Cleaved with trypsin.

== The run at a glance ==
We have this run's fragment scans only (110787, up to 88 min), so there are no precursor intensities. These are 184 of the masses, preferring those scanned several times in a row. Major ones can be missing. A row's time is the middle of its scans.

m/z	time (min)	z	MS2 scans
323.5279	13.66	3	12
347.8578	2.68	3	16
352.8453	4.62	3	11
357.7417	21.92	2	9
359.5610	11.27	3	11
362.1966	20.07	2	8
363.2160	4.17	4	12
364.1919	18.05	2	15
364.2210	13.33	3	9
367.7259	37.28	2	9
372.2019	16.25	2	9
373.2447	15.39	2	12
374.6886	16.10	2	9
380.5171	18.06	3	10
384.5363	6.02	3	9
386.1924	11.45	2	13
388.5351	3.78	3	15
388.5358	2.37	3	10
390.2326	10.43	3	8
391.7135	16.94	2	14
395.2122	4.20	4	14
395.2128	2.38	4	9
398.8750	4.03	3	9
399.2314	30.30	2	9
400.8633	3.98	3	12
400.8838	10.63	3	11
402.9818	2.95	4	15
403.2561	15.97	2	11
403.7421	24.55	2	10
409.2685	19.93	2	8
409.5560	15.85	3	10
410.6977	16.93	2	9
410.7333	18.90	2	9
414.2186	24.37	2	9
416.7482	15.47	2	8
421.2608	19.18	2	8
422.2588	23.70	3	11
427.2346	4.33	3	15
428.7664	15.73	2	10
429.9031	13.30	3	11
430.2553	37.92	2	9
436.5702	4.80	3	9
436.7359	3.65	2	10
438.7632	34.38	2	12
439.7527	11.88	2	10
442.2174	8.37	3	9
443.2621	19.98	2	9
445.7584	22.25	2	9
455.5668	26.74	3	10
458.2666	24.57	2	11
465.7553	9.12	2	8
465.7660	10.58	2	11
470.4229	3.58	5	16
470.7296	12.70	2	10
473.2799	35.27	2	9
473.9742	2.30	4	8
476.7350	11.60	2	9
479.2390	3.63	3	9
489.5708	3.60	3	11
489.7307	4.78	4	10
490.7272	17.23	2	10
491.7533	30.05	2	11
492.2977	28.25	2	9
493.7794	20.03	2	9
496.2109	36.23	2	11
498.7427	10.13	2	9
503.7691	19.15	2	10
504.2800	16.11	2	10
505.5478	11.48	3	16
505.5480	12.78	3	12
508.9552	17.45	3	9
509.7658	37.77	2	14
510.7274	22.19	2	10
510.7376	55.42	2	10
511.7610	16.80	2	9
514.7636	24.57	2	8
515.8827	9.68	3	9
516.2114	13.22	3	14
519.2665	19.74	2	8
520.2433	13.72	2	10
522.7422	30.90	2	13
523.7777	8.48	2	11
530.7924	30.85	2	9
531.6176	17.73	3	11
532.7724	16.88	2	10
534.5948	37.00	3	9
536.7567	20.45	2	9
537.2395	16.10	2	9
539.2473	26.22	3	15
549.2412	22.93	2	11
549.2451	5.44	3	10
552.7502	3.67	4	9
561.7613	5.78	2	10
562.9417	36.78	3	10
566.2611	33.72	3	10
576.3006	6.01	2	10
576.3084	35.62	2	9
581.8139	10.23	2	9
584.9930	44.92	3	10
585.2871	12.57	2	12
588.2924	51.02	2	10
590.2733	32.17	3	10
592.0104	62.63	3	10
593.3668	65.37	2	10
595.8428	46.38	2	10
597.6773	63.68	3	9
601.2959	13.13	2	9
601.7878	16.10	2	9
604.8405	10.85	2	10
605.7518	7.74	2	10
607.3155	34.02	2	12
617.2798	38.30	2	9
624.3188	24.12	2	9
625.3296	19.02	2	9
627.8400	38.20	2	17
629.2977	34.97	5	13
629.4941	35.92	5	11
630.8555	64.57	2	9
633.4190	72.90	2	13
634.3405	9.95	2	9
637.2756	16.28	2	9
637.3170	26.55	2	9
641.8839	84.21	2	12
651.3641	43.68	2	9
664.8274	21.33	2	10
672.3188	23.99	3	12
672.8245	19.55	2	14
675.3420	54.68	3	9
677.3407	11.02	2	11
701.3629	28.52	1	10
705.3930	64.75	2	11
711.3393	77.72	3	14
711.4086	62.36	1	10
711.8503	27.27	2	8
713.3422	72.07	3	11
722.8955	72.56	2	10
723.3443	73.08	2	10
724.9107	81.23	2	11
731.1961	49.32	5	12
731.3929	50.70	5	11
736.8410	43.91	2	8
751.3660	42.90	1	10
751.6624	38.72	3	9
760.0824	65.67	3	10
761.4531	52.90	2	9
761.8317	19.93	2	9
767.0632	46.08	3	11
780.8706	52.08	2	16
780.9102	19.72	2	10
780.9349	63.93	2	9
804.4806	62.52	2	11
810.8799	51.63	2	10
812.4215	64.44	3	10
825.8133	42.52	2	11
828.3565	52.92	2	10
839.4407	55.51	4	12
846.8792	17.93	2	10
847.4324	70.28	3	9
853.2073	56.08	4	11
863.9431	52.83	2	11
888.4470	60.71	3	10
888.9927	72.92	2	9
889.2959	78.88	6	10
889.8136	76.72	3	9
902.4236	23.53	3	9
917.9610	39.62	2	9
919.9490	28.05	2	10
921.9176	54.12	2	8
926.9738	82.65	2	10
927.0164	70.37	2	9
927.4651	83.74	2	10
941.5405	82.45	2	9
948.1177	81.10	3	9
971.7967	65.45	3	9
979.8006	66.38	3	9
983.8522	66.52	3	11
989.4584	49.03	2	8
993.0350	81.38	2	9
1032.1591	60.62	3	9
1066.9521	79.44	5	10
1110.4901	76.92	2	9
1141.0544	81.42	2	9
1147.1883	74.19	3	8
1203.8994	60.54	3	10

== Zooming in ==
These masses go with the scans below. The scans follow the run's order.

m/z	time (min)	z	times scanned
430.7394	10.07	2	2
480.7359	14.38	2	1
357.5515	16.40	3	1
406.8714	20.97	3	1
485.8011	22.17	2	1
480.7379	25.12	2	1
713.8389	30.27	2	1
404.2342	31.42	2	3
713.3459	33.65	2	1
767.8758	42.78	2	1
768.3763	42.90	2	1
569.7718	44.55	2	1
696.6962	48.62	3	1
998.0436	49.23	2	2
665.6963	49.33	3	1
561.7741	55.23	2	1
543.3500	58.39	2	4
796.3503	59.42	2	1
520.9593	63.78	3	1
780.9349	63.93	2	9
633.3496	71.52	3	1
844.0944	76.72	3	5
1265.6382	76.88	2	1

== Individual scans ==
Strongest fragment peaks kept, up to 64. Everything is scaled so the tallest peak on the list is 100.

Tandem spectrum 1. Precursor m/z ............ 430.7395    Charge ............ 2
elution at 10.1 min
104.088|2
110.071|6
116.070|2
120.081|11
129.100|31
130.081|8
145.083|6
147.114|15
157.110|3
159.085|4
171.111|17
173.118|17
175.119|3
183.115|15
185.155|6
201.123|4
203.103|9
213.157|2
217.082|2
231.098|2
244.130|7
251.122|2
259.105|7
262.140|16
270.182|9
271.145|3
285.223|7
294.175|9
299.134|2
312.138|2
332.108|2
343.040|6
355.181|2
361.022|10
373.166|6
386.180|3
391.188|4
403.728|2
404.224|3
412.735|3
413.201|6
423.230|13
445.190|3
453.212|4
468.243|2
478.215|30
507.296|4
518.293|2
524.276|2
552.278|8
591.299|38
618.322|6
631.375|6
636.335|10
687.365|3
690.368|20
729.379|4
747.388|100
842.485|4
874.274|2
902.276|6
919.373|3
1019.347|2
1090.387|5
Candidate: IGVLSEDK - 0.99
Peak annotations: 747.388 = y7 | 591.299 = y5 | 478.215 = y4 | 690.368 = y6 | 171.111 = b2 | 262.140 = y2 | 147.114 = y1 | 183.115 = int. LS-H2O | 270.182 = b3 | 244.130 = y2-H2O | 201.123 = int. LS | 729.379 = y7-H2O | 445.190 = int. LSED | 217.082 = int. SE | 332.108 = int. SED | 231.098 = y4-NH3++

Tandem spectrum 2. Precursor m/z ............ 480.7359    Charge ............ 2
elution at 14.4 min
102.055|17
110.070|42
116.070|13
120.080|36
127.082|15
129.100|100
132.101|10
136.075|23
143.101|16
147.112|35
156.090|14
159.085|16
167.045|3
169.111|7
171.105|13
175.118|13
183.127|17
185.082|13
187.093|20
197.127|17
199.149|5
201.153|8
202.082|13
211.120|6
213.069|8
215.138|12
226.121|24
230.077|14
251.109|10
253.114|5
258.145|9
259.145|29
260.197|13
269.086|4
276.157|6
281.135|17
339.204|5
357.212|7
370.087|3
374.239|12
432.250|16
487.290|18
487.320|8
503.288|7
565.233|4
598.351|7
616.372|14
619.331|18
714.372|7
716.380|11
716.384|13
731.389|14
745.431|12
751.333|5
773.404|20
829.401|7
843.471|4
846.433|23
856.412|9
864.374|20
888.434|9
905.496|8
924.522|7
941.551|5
Candidate: NDDELNKL - 0.99
Peak annotations: 846.433 = y7 | 102.055 = imm(E) | 731.389 = y6 | 230.077 = b2 | 616.372 = y5 | 260.197 = y2 | 202.082 = a2 | 374.239 = y3 | 132.101 = y1 | 487.320 = y4 | 714.372 = y6-NH3 | 598.351 = y5-H2O | 829.401 = y7-NH3 | 357.212 = y3-NH3

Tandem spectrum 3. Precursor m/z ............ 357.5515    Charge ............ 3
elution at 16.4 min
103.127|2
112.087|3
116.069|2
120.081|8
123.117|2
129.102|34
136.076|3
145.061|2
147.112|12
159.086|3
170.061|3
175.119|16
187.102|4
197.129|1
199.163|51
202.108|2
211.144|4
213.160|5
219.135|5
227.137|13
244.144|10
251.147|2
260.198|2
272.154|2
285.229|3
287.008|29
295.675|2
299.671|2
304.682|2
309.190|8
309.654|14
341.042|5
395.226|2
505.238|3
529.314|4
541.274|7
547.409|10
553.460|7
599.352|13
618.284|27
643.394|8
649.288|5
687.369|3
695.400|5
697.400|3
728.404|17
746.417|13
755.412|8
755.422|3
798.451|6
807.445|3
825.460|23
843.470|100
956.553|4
Candidate: IIPEKNSLR as its M+1 isotope - 0.99
Peak annotations: 843.470 = y7 | 825.460 = y7-H2O | 728.404 = y6-H2O | 175.119 = y1 | 746.417 = y6 | 309.190 = y5++ | 956.553 = y8 | 112.087 = imm(R-NH3)

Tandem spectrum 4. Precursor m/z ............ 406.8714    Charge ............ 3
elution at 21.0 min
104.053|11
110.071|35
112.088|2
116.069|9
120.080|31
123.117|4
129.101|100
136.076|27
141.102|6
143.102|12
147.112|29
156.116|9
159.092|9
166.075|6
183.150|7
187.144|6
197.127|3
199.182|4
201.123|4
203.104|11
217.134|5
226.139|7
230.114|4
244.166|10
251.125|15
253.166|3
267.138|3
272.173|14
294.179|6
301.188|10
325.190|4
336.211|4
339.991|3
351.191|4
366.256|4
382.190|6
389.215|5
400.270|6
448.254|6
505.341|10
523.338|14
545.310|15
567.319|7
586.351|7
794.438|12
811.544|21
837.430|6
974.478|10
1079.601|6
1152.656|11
Candidate: MIHYEPFGPK - 0.99
Peak annotations: 129.101 = y1-H2O | 110.071 = imm(H) | 120.080 = imm(F) | 147.112 = y1 | 136.076 = imm(Y) | 545.310 = y5 | 104.053 = imm(M) | 301.188 = y3 | 244.166 = y2 | 974.478 = y8 | 382.190 = b3 | 837.430 = y7 | 448.254 = y4 | 217.134 = a2

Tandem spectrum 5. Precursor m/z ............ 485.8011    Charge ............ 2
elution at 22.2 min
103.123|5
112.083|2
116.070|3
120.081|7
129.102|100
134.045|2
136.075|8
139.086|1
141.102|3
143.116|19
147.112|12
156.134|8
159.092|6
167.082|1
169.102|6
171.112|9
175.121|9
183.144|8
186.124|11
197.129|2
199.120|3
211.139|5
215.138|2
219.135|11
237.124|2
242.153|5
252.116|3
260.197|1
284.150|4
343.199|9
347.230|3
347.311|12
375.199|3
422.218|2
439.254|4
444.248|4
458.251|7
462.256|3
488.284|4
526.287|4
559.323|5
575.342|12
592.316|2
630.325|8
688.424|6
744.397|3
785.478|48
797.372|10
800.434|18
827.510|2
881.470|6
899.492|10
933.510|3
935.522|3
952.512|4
Candidate: GKPILDSIK - 0.99
Peak annotations: 129.102 = y1-H2O | 785.478 = y7 | 147.112 = y1 | 575.342 = y5 | 186.124 = b2 | 688.424 = y6 | 526.287 = int. PILDS | 444.248 = y4-H2O | 439.254 = int. PILD | 347.230 = y3 | 462.256 = y4 | 260.197 = y2

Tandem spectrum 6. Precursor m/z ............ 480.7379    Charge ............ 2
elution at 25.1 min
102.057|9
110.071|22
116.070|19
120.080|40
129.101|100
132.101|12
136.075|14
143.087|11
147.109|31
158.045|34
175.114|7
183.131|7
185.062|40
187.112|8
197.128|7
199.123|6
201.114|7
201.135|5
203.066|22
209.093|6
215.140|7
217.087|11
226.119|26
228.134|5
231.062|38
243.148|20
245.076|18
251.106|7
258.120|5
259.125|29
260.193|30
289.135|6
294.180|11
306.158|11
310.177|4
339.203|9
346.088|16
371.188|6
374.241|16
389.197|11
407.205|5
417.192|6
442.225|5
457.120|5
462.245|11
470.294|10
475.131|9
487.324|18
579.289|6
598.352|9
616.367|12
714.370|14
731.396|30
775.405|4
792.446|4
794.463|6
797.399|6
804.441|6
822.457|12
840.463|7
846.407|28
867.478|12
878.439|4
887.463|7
Same precursor as scan 2, but 11 min later. The peaks in common include scan 2's y1, y2, y3, y4, y5 and y6.
Candidate: NDDELNKL - 0.99
Peak annotations: 731.396 = y6 | 260.193 = y2 | 846.407 = y7 | 487.324 = y4 | 374.241 = y3 | 714.370 = y6-NH3 | 132.101 = y1 | 616.367 = y5 | 470.294 = y4-NH3 | 598.352 = y5-H2O | 457.120 = b4-NH3

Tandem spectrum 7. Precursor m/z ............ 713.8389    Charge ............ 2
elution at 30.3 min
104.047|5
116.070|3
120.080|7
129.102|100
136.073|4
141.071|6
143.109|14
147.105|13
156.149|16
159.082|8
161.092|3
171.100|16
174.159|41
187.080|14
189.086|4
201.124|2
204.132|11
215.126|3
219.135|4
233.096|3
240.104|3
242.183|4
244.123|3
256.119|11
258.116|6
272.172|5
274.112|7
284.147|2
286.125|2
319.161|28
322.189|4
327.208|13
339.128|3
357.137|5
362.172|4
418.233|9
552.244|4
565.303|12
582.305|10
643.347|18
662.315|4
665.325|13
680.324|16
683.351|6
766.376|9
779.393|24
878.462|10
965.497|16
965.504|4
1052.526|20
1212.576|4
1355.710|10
Candidate: ADSTSSVVDFVN[Deamidated]GK - 0.99
Peak annotations: 129.102 = y1-H2O | 319.161 = y3 | 779.393 = y7 | 1052.526 = y10 | 965.497 = y9 | 680.324 = y6 | 565.303 = y5 | 204.132 = y2 | 878.462 = y8 | 418.233 = y4 | 120.080 = imm(F) | 357.137 = b4-H2O | 362.172 = int. VDF | 662.315 = y6-H2O

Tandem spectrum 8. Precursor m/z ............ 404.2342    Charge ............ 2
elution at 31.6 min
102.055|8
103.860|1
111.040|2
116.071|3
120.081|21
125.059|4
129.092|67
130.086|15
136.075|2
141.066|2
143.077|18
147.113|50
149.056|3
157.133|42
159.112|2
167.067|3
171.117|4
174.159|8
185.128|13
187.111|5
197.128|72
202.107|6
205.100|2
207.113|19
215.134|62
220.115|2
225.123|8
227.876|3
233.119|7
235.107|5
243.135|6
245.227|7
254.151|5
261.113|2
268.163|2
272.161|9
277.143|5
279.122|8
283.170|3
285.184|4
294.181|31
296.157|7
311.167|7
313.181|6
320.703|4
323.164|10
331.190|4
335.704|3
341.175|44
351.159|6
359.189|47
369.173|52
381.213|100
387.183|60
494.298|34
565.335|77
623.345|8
Candidate: EIAISFK - 0.75
Peak annotations: 381.213 = y3 | 565.335 = y5 | 147.113 = y1 | 494.298 = y4 | 294.181 = y2 | 120.081 = imm(F) | 130.086 = y1-NH3 | 272.161 = int. AIS | 225.123 = b2-H2O | 102.055 = a1 | 296.157 = b3-H2O | 243.135 = b2 | 254.151 = int. AIS-H2O | 283.170 = y5++

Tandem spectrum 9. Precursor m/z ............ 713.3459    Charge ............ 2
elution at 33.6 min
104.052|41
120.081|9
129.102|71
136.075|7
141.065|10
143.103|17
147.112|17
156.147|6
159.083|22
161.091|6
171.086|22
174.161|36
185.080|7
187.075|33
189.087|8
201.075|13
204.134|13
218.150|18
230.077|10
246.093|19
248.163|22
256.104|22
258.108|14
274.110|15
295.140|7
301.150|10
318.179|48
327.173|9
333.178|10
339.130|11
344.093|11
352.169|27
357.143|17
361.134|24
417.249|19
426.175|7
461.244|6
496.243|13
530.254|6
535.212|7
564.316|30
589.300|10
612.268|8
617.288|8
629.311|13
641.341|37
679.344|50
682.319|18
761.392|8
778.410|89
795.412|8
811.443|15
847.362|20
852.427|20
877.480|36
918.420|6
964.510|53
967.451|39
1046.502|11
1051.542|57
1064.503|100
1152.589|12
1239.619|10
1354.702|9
Against scan 7, the neutral mass is about 0.99 Da lighter. Recurring here: scan 7's y2. Moved by the same mass: scan 7's y3 to 318.179, y4 to 417.249, y5 to 564.316, y6 to 679.344, y7 to 778.410.
Candidate: ADSTSSVVDFVNGK - 0.99
Peak annotations: 778.410 = y7 | 129.102 = y1-H2O | 1051.542 = y10 | 964.510 = y9 | 679.344 = y6 | 318.179 = y3 | 877.480 = y8 | 564.316 = y5 | 417.249 = y4 | 357.143 = b4-H2O | 147.112 = y1 | 204.134 = y2 | 1152.589 = y11 | 301.150 = y3-NH3 | 1239.619 = y12 | 120.081 = imm(F) | 761.392 = y7-NH3

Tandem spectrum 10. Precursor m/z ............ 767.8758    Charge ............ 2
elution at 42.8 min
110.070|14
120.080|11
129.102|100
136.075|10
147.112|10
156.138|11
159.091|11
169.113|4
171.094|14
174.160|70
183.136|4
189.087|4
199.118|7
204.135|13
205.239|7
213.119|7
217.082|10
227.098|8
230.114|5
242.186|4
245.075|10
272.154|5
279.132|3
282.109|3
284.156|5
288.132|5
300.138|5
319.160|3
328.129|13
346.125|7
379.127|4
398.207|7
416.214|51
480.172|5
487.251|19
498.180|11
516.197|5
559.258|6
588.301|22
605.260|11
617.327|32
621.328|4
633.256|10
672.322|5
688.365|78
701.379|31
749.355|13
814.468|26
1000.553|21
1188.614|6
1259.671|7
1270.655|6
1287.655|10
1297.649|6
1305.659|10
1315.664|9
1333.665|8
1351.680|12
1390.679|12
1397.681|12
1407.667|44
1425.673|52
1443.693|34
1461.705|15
Candidate: EDTSTWILTAPDGK as its M+1 isotope - 0.99
Peak annotations: 129.102 = y1-H2O | 416.214 = y4 | 701.379 = y7 | 814.468 = y8 | 588.301 = y6 | 1000.553 = y9 | 487.251 = y5 | 204.135 = y2 | 159.091 = imm(W) | 245.075 = b2 | 147.112 = y1 | 217.082 = a2 | 346.125 = b3 | 398.207 = y4-H2O | 1188.614 = y11 | 516.197 = b5-H2O | 319.160 = y3

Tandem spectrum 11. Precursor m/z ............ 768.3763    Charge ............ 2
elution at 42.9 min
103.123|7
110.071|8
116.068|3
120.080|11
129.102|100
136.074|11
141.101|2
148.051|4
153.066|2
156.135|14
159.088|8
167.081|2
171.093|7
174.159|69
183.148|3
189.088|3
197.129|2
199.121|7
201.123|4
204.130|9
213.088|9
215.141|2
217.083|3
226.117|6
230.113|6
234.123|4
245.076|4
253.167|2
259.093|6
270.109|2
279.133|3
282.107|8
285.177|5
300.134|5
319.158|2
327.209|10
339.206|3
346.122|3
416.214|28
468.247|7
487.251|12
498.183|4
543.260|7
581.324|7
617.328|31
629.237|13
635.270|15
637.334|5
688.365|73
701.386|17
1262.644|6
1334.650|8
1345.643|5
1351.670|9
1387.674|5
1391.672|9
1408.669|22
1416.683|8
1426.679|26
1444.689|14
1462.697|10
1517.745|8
Candidate: EDTSTWILTAPDGK as its M+2 isotope - 0.75
Peak annotations: 129.102 = y1-H2O | 416.214 = y4 | 701.386 = y7 | 487.251 = y5 | 1387.674 = y13-NH3 | 245.076 = b2 | 346.122 = b3 | 217.083 = a2 | 319.158 = y3

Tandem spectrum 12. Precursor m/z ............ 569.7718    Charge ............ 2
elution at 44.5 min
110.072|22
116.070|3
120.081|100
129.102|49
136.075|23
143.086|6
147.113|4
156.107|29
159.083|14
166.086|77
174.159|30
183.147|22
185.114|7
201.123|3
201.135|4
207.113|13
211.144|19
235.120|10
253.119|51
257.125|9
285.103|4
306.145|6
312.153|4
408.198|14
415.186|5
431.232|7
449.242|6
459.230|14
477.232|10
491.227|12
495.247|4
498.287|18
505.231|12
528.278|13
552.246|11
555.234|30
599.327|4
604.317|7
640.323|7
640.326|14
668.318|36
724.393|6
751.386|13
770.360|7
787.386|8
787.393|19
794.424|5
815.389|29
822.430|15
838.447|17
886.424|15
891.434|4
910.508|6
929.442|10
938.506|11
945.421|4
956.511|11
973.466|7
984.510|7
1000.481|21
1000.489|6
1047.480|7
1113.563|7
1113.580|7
Candidate: NGVHM[Oxidation]IFASF - 0.98
Peak annotations: 120.081 = imm(F) | 166.086 = y1 | 253.119 = y2 | 668.318 = b6 | 555.234 = b5 | 815.389 = b7 | 110.072 = imm(H) | 787.393 = a7 | 886.424 = b8 | 822.430 = b8-CH4SO | 408.198 = b4 | 751.386 = b7-CH4SO | 640.323 = a6 | 604.317 = b6-CH4SO | 306.145 = y3-H2O

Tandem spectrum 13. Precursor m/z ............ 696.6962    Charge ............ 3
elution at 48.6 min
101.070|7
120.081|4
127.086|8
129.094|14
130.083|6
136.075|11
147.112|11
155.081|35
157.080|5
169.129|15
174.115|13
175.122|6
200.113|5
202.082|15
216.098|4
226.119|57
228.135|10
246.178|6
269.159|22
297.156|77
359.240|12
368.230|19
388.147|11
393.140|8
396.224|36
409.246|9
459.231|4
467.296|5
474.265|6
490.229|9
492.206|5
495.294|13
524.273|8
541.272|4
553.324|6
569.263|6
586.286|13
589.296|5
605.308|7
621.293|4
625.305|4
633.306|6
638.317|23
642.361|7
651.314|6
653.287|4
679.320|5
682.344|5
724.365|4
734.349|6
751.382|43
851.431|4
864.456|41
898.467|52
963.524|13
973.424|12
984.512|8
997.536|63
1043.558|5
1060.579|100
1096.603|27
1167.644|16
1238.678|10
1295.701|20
Candidate: NSADVVLNSQPVLNYDALR - 0.99
Peak annotations: 1060.579 = y9 | 751.382 = y6 | 864.456 = y7 | 202.082 = b2 | 586.286 = b6 | 963.524 = y8 | 359.240 = y3 | 388.147 = b4 | 136.075 = imm(Y) | 393.140 = int. NYD | 101.070 = imm(Q) | 175.122 = y1 | 474.265 = y4 | 569.263 = b6-NH3 | 734.349 = y6-NH3 | 682.344 = b7-NH3 | 1043.558 = y9-NH3

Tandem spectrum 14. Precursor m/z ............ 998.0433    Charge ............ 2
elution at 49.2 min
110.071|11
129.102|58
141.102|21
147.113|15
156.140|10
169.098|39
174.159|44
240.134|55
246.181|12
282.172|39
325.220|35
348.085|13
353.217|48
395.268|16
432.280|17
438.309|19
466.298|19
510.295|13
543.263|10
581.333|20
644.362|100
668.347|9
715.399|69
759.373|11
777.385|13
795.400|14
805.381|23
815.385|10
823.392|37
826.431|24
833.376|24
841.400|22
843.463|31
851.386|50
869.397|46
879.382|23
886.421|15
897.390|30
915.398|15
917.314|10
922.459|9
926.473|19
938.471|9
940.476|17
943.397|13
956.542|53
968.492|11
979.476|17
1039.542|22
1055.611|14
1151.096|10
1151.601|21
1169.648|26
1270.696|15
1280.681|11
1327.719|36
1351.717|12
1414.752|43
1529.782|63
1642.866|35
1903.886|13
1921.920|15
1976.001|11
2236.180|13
Candidate: APALLDSGTNVLQAPDSVVK - 0.99
Peak annotations: 644.362 = y6 | 715.399 = y7 | 1529.782 = y15 | 129.102 = y1-H2O | 240.134 = b3 | 956.542 = y9 | 353.217 = b4 | 1414.752 = y14 | 169.098 = b2 | 1327.719 = y13 | 1642.866 = y16 | 843.463 = y8 | 1169.648 = y11 | 826.431 = b9 | 1039.542 = b11 | 141.102 = a2 | 581.333 = b6 | 466.298 = b5 | 438.309 = a5 | 432.280 = y4 | 940.476 = b10 | 395.268 = int. PALL | 147.113 = y1 | 1270.696 = y12 | 1055.611 = y10 | 510.295 = int. PALLD | 246.181 = y2 | 1351.717 = b14 | 1280.681 = b13 | 922.459 = b10-H2O

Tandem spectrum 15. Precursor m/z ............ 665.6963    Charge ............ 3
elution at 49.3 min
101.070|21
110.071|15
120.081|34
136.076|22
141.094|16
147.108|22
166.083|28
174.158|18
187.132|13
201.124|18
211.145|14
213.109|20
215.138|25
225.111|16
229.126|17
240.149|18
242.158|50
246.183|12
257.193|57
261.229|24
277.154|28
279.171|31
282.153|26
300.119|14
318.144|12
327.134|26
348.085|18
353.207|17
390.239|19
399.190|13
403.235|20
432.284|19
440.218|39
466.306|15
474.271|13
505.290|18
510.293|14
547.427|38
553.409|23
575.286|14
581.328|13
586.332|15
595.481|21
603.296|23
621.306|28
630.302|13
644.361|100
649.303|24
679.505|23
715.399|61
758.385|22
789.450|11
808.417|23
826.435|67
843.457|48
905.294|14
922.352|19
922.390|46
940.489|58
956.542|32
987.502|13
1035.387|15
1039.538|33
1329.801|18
The same neutral mass as scan 14, in a different charge state and at about the same time. The peaks in common include scan 14's b10, b11, y2, y4, y6, y7, y8 and y9.
Candidate: APALLDSGTNVLQAPDSVVK - 0.99
Peak annotations: 644.361 = y6 | 826.435 = b9 | 715.399 = y7 | 940.489 = b10 | 843.457 = y8 | 1039.538 = b11 | 956.542 = y9 | 808.417 = b9-H2O | 101.070 = imm(Q) | 432.284 = y4 | 466.306 = b5 | 300.119 = int. PDS | 510.293 = int. PALLD | 581.328 = b6 | 399.190 = int. PDSV | 246.183 = y2

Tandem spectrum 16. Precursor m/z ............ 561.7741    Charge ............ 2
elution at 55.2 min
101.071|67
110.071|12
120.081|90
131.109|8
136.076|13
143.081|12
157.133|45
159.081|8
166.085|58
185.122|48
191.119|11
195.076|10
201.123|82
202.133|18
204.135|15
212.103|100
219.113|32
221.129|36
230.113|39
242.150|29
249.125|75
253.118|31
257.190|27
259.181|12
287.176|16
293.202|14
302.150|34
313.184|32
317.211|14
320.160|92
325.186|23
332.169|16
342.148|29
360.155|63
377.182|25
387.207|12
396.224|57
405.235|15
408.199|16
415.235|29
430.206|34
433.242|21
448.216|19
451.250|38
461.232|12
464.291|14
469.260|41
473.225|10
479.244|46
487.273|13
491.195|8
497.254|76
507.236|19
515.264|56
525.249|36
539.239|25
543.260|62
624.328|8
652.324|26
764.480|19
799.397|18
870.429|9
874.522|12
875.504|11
Relative to scan 12, the neutral mass is about 16.00 Da lighter. Recurring here: that scan's b4, y1 and y2. Moved by the same mass: scan 12's b5 to 539.239, b6 to 652.324, b7 to 799.397, b8 to 870.429.
Candidate: NGVHMIFASF - 0.90
Peak annotations: 120.081 = imm(F) | 166.085 = y1 | 253.118 = y2 | 652.324 = b6 | 539.239 = b5 | 799.397 = b7 | 408.199 = b4 | 110.071 = imm(H) | 870.429 = b8 | 624.328 = a6

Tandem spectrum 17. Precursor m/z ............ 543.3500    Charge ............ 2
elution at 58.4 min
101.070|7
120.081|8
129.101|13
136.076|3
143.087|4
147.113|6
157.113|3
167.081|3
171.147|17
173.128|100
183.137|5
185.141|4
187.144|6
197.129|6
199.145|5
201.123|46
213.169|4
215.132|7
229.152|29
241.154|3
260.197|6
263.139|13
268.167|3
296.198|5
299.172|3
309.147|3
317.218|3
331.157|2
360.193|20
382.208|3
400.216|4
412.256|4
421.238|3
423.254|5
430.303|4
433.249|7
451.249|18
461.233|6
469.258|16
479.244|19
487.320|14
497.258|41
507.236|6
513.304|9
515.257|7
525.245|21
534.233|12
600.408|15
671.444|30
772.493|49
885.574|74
Candidate: TVLTALGGILK - 0.99
Peak annotations: 173.128 = a2 | 885.574 = y9 | 772.493 = y8 | 201.123 = b2 | 671.444 = y7 | 600.408 = y6 | 487.320 = y5 | 129.101 = y1-H2O | 147.113 = y1 | 260.197 = y2 | 296.198 = b3-H2O | 430.303 = y4 | 299.172 = int. ALGG

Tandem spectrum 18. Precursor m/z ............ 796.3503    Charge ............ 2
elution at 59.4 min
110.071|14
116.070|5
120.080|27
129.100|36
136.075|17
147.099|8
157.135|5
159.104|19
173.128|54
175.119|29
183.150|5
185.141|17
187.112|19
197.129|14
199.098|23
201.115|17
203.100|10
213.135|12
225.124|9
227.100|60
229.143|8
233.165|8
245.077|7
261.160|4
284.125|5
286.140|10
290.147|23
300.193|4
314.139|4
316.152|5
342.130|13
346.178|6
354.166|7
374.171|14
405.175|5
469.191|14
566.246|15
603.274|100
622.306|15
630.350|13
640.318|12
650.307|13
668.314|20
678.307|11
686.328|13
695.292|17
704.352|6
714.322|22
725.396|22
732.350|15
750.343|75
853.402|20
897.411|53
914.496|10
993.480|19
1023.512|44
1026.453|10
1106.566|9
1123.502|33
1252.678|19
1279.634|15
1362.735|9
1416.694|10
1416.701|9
Candidate: [Gln->pyro-Glu]-QLEDPEFFPTDDR - 0.99
Peak annotations: 603.274 = y5 | 750.343 = y6 | 897.411 = y7 | 1123.502 = y9 | 175.119 = y1 | 120.080 = imm(F) | 290.147 = y2 | 695.292 = b6 | 566.246 = b5 | 469.191 = b4 | 197.129 = a2 | 374.171 = int. PEF | 342.130 = int. EDP | 1026.453 = y8 | 225.124 = b2 | 354.166 = b3 | 346.178 = int. FPT | 405.175 = y3

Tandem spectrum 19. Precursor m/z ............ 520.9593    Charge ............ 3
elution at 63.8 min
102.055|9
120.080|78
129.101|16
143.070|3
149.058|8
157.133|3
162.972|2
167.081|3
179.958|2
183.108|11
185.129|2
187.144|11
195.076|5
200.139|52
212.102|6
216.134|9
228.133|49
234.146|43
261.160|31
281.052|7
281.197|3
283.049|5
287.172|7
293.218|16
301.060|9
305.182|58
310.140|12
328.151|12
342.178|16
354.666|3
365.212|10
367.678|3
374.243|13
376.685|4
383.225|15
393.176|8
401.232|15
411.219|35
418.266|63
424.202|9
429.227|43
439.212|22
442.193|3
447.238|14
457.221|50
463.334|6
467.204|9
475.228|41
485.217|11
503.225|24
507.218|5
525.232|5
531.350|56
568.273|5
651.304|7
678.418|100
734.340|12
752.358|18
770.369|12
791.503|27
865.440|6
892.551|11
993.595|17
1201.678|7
Candidate: NLNPETTLFLIASK - 0.99
Peak annotations: 678.418 = y6 | 120.080 = imm(F) | 418.266 = y4 | 305.182 = y3 | 531.350 = y5 | 200.139 = a2 | 228.133 = b2 | 234.146 = y2 | 261.160 = int. LF | 791.503 = y7 | 752.358 = b7-H2O | 993.595 = y9 | 342.178 = b3 | 129.101 = y1-H2O | 374.243 = int. LFL | 310.140 = int. PET-H2O | 770.369 = b7 | 328.151 = int. PET | 892.551 = y8 | 102.055 = imm(E) | 216.134 = y2-H2O | 287.172 = y3-H2O | 1201.678 = y11-H2O | 651.304 = b6-H2O | 212.102 = int. NP | 865.440 = b8-H2O | 568.273 = b5 | 442.193 = int. NPET | 157.133 = int. IA-CO | 185.129 = int. IA

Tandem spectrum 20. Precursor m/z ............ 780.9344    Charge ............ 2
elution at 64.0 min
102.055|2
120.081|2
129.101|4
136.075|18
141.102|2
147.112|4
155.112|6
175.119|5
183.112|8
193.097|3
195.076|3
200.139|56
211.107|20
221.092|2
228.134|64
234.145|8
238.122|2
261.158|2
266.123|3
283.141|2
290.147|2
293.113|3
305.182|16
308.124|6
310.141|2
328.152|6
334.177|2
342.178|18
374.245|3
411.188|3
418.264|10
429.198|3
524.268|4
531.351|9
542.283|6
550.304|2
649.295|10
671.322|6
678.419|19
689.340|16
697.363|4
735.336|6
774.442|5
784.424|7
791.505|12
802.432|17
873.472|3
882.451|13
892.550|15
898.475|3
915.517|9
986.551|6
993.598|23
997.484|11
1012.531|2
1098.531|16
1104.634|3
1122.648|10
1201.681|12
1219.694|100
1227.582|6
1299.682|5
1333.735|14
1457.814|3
Same neutral mass as scan 19, in a different charge state and at about the same time. The peaks in common include that scan's y2, y3, y4, y5, y6, y7, y8 and y9.
Candidate: NLNPETTLFLIASK - 0.99
Peak annotations: 1219.694 = y11 | 228.134 = b2 | 200.139 = a2 | 993.598 = y9 | 211.107 = b2-NH3 | 678.419 = y6 | 342.178 = b3 | 305.182 = y3 | 892.550 = y8 | 1333.735 = y12 | 1201.681 = y11-H2O | 791.505 = y7 | 1122.648 = y10 | 418.264 = y4 | 531.351 = y5 | 234.145 = y2 | 542.283 = int. PETTL | 328.152 = int. PET | 129.101 = y1-H2O | 147.112 = y1 | 429.198 = int. PETT | 1104.634 = y10-H2O | 374.245 = int. LFL | 310.141 = int. PET-H2O | 261.158 = int. LF | 102.055 = imm(E) | 120.081 = imm(F)
Probable second peptide in the scan: LGYETNGGAFFLDR/2 at m/z 780.38, with 175.119 = y1 | 290.147 = y2 | 334.177 = b3 | 697.363 = y5 | 735.336 = b7 | 882.451 = y8

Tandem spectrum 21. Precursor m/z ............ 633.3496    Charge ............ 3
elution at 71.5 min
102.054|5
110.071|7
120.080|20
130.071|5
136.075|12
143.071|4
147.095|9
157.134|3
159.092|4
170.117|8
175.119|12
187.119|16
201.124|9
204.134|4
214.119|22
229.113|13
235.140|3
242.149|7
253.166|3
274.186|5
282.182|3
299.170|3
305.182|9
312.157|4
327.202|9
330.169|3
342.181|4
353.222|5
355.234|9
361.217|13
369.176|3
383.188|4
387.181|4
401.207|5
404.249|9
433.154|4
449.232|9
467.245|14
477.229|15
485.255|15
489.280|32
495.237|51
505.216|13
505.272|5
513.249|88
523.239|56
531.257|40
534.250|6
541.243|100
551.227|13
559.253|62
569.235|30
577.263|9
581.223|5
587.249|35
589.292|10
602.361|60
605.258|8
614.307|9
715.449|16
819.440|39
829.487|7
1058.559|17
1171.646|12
Candidate: VNLADTILDNNLLQSVR - 0.99
Peak annotations: 602.361 = y5 | 489.280 = y4 | 214.119 = b2 | 1058.559 = y9 | 715.449 = y6 | 361.217 = y3 | 175.119 = y1 | 1171.646 = y10 | 355.234 = int. LLQ | 327.202 = b3 | 614.307 = b6 | 829.487 = y7 | 274.186 = y2 | 299.170 = int. NLA

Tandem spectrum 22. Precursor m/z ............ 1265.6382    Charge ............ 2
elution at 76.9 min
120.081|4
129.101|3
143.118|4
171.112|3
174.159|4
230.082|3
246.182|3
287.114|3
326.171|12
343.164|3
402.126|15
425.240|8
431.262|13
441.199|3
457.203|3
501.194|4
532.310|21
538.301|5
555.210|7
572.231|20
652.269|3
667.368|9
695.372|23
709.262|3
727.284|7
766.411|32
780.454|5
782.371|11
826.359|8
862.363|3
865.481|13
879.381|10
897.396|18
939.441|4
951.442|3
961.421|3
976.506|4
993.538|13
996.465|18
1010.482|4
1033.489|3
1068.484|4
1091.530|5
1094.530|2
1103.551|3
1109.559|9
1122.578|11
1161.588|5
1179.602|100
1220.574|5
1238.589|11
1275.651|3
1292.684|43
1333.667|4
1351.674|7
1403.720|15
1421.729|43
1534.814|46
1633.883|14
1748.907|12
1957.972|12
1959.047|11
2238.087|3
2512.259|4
Candidate: AVGDNDPLDVLEIGEQVAYTGQVK - 0.99
Peak annotations: 1179.602 = y11 | 1534.814 = y14 | 1421.729 = y13 | 1292.684 = y12 | 766.411 = y7 | 695.372 = y6 | 532.310 = y5 | 572.231 = b6 | 996.465 = b10 | 897.396 = b9 | 402.126 = int. GDND | 1403.720 = y13-H2O | 1633.883 = y15 | 431.262 = y4 | 865.481 = y8 | 993.538 = y9 | 1748.907 = y16 | 326.171 = int. DPL | 1238.589 = b12 | 1122.578 = y10 | 1959.047 = y18 | 782.371 = b8 | 879.381 = b9-H2O | 1109.559 = b11 | 667.368 = int. PLDVLE | 425.240 = int. PLDV | 1351.674 = b13 | 555.210 = b6-NH3 | 1091.530 = b11-H2O | 1220.574 = b12-H2O | 1161.588 = y11-H2O | 1333.667 = b13-H2O | 143.118 = a2 | 976.506 = y9-NH3 | 246.182 = y2 | 343.164 = b4 | 129.101 = y1-H2O | 171.112 = b2 | 441.199 = int. DPLD | 1275.651 = y12-NH3 | 457.203 = b5

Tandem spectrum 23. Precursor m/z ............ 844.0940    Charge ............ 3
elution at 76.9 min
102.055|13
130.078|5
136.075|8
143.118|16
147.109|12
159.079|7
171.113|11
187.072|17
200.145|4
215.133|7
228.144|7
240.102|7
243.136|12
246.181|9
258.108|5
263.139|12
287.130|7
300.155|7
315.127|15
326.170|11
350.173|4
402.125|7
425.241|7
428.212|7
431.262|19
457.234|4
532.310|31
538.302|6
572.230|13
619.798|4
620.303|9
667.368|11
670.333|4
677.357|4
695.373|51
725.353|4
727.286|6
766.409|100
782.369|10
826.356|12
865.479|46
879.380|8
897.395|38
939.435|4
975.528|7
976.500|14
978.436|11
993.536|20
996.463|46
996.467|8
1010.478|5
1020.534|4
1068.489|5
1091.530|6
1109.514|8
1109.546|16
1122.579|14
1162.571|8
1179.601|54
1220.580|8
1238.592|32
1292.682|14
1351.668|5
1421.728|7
The same neutral mass as scan 22, in a different charge state and at about the same time. Shared peaks include that scan's y6, y7, y8, y9, y10, y11, y12 and y13.
Candidate: AVGDNDPLDVLEIGEQVAYTGQVK - 0.99
Peak annotations: 766.409 = y7 | 1179.601 = y11 | 695.373 = y6 | 996.463 = b10 | 865.479 = y8 | 897.395 = b9 | 1238.592 = b12 | 532.310 = y5 | 993.536 = y9 | 431.262 = y4 | 187.072 = int. GE | 1109.546 = b11 | 143.118 = a2 | 1122.579 = y10 | 1292.682 = y12 | 572.230 = b6 | 102.055 = imm(E) | 243.136 = int. LE | 326.170 = int. DPL | 171.113 = b2 | 667.368 = int. PLDVLE | 782.369 = b8 | 246.181 = y2 | 136.075 = imm(Y) | 879.380 = b9-H2O | 1220.580 = b12-H2O | 1162.571 = y11-NH3 | 402.125 = int. GDND | 428.212 = int. IGEQ | 975.528 = y9-H2O | 300.155 = int. EIG | 1421.728 = y13 | 425.241 = int. PLDV | 1091.530 = b11-H2O | 1351.668 = b13 | 258.108 = int. EQ | 677.357 = y6-H2O

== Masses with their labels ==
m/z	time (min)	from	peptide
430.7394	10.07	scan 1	IGVLSEDK
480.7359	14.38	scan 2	NDDELNKL
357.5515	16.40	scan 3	IIPEKNSLR as its M+1 isotope
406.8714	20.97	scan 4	MIHYEPFGPK
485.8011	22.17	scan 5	GKPILDSIK
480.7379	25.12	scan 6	NDDELNKL
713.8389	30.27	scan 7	ADSTSSVVDFVN[Deamidated]GK
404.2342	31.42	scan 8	EIAISFK (uncertain)
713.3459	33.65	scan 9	ADSTSSVVDFVNGK
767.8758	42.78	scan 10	EDTSTWILTAPDGK as its M+1 isotope
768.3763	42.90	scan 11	EDTSTWILTAPDGK as its M+2 isotope (uncertain)
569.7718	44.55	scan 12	NGVHM[Oxidation]IFASF
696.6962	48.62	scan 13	NSADVVLNSQPVLNYDALR
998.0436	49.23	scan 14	APALLDSGTNVLQAPDSVVK
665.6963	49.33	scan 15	APALLDSGTNVLQAPDSVVK
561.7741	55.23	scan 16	NGVHMIFASF
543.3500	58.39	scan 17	TVLTALGGILK
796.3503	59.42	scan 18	[Gln->pyro-Glu]-QLEDPEFFPTDDR
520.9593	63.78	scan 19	NLNPETTLFLIASK
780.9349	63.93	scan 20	NLNPETTLFLIASK
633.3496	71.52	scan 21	VNLADTILDNNLLQSVR
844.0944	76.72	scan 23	AVGDNDPLDVLEIGEQVAYTGQVK
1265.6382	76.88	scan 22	AVGDNDPLDVLEIGEQVAYTGQVK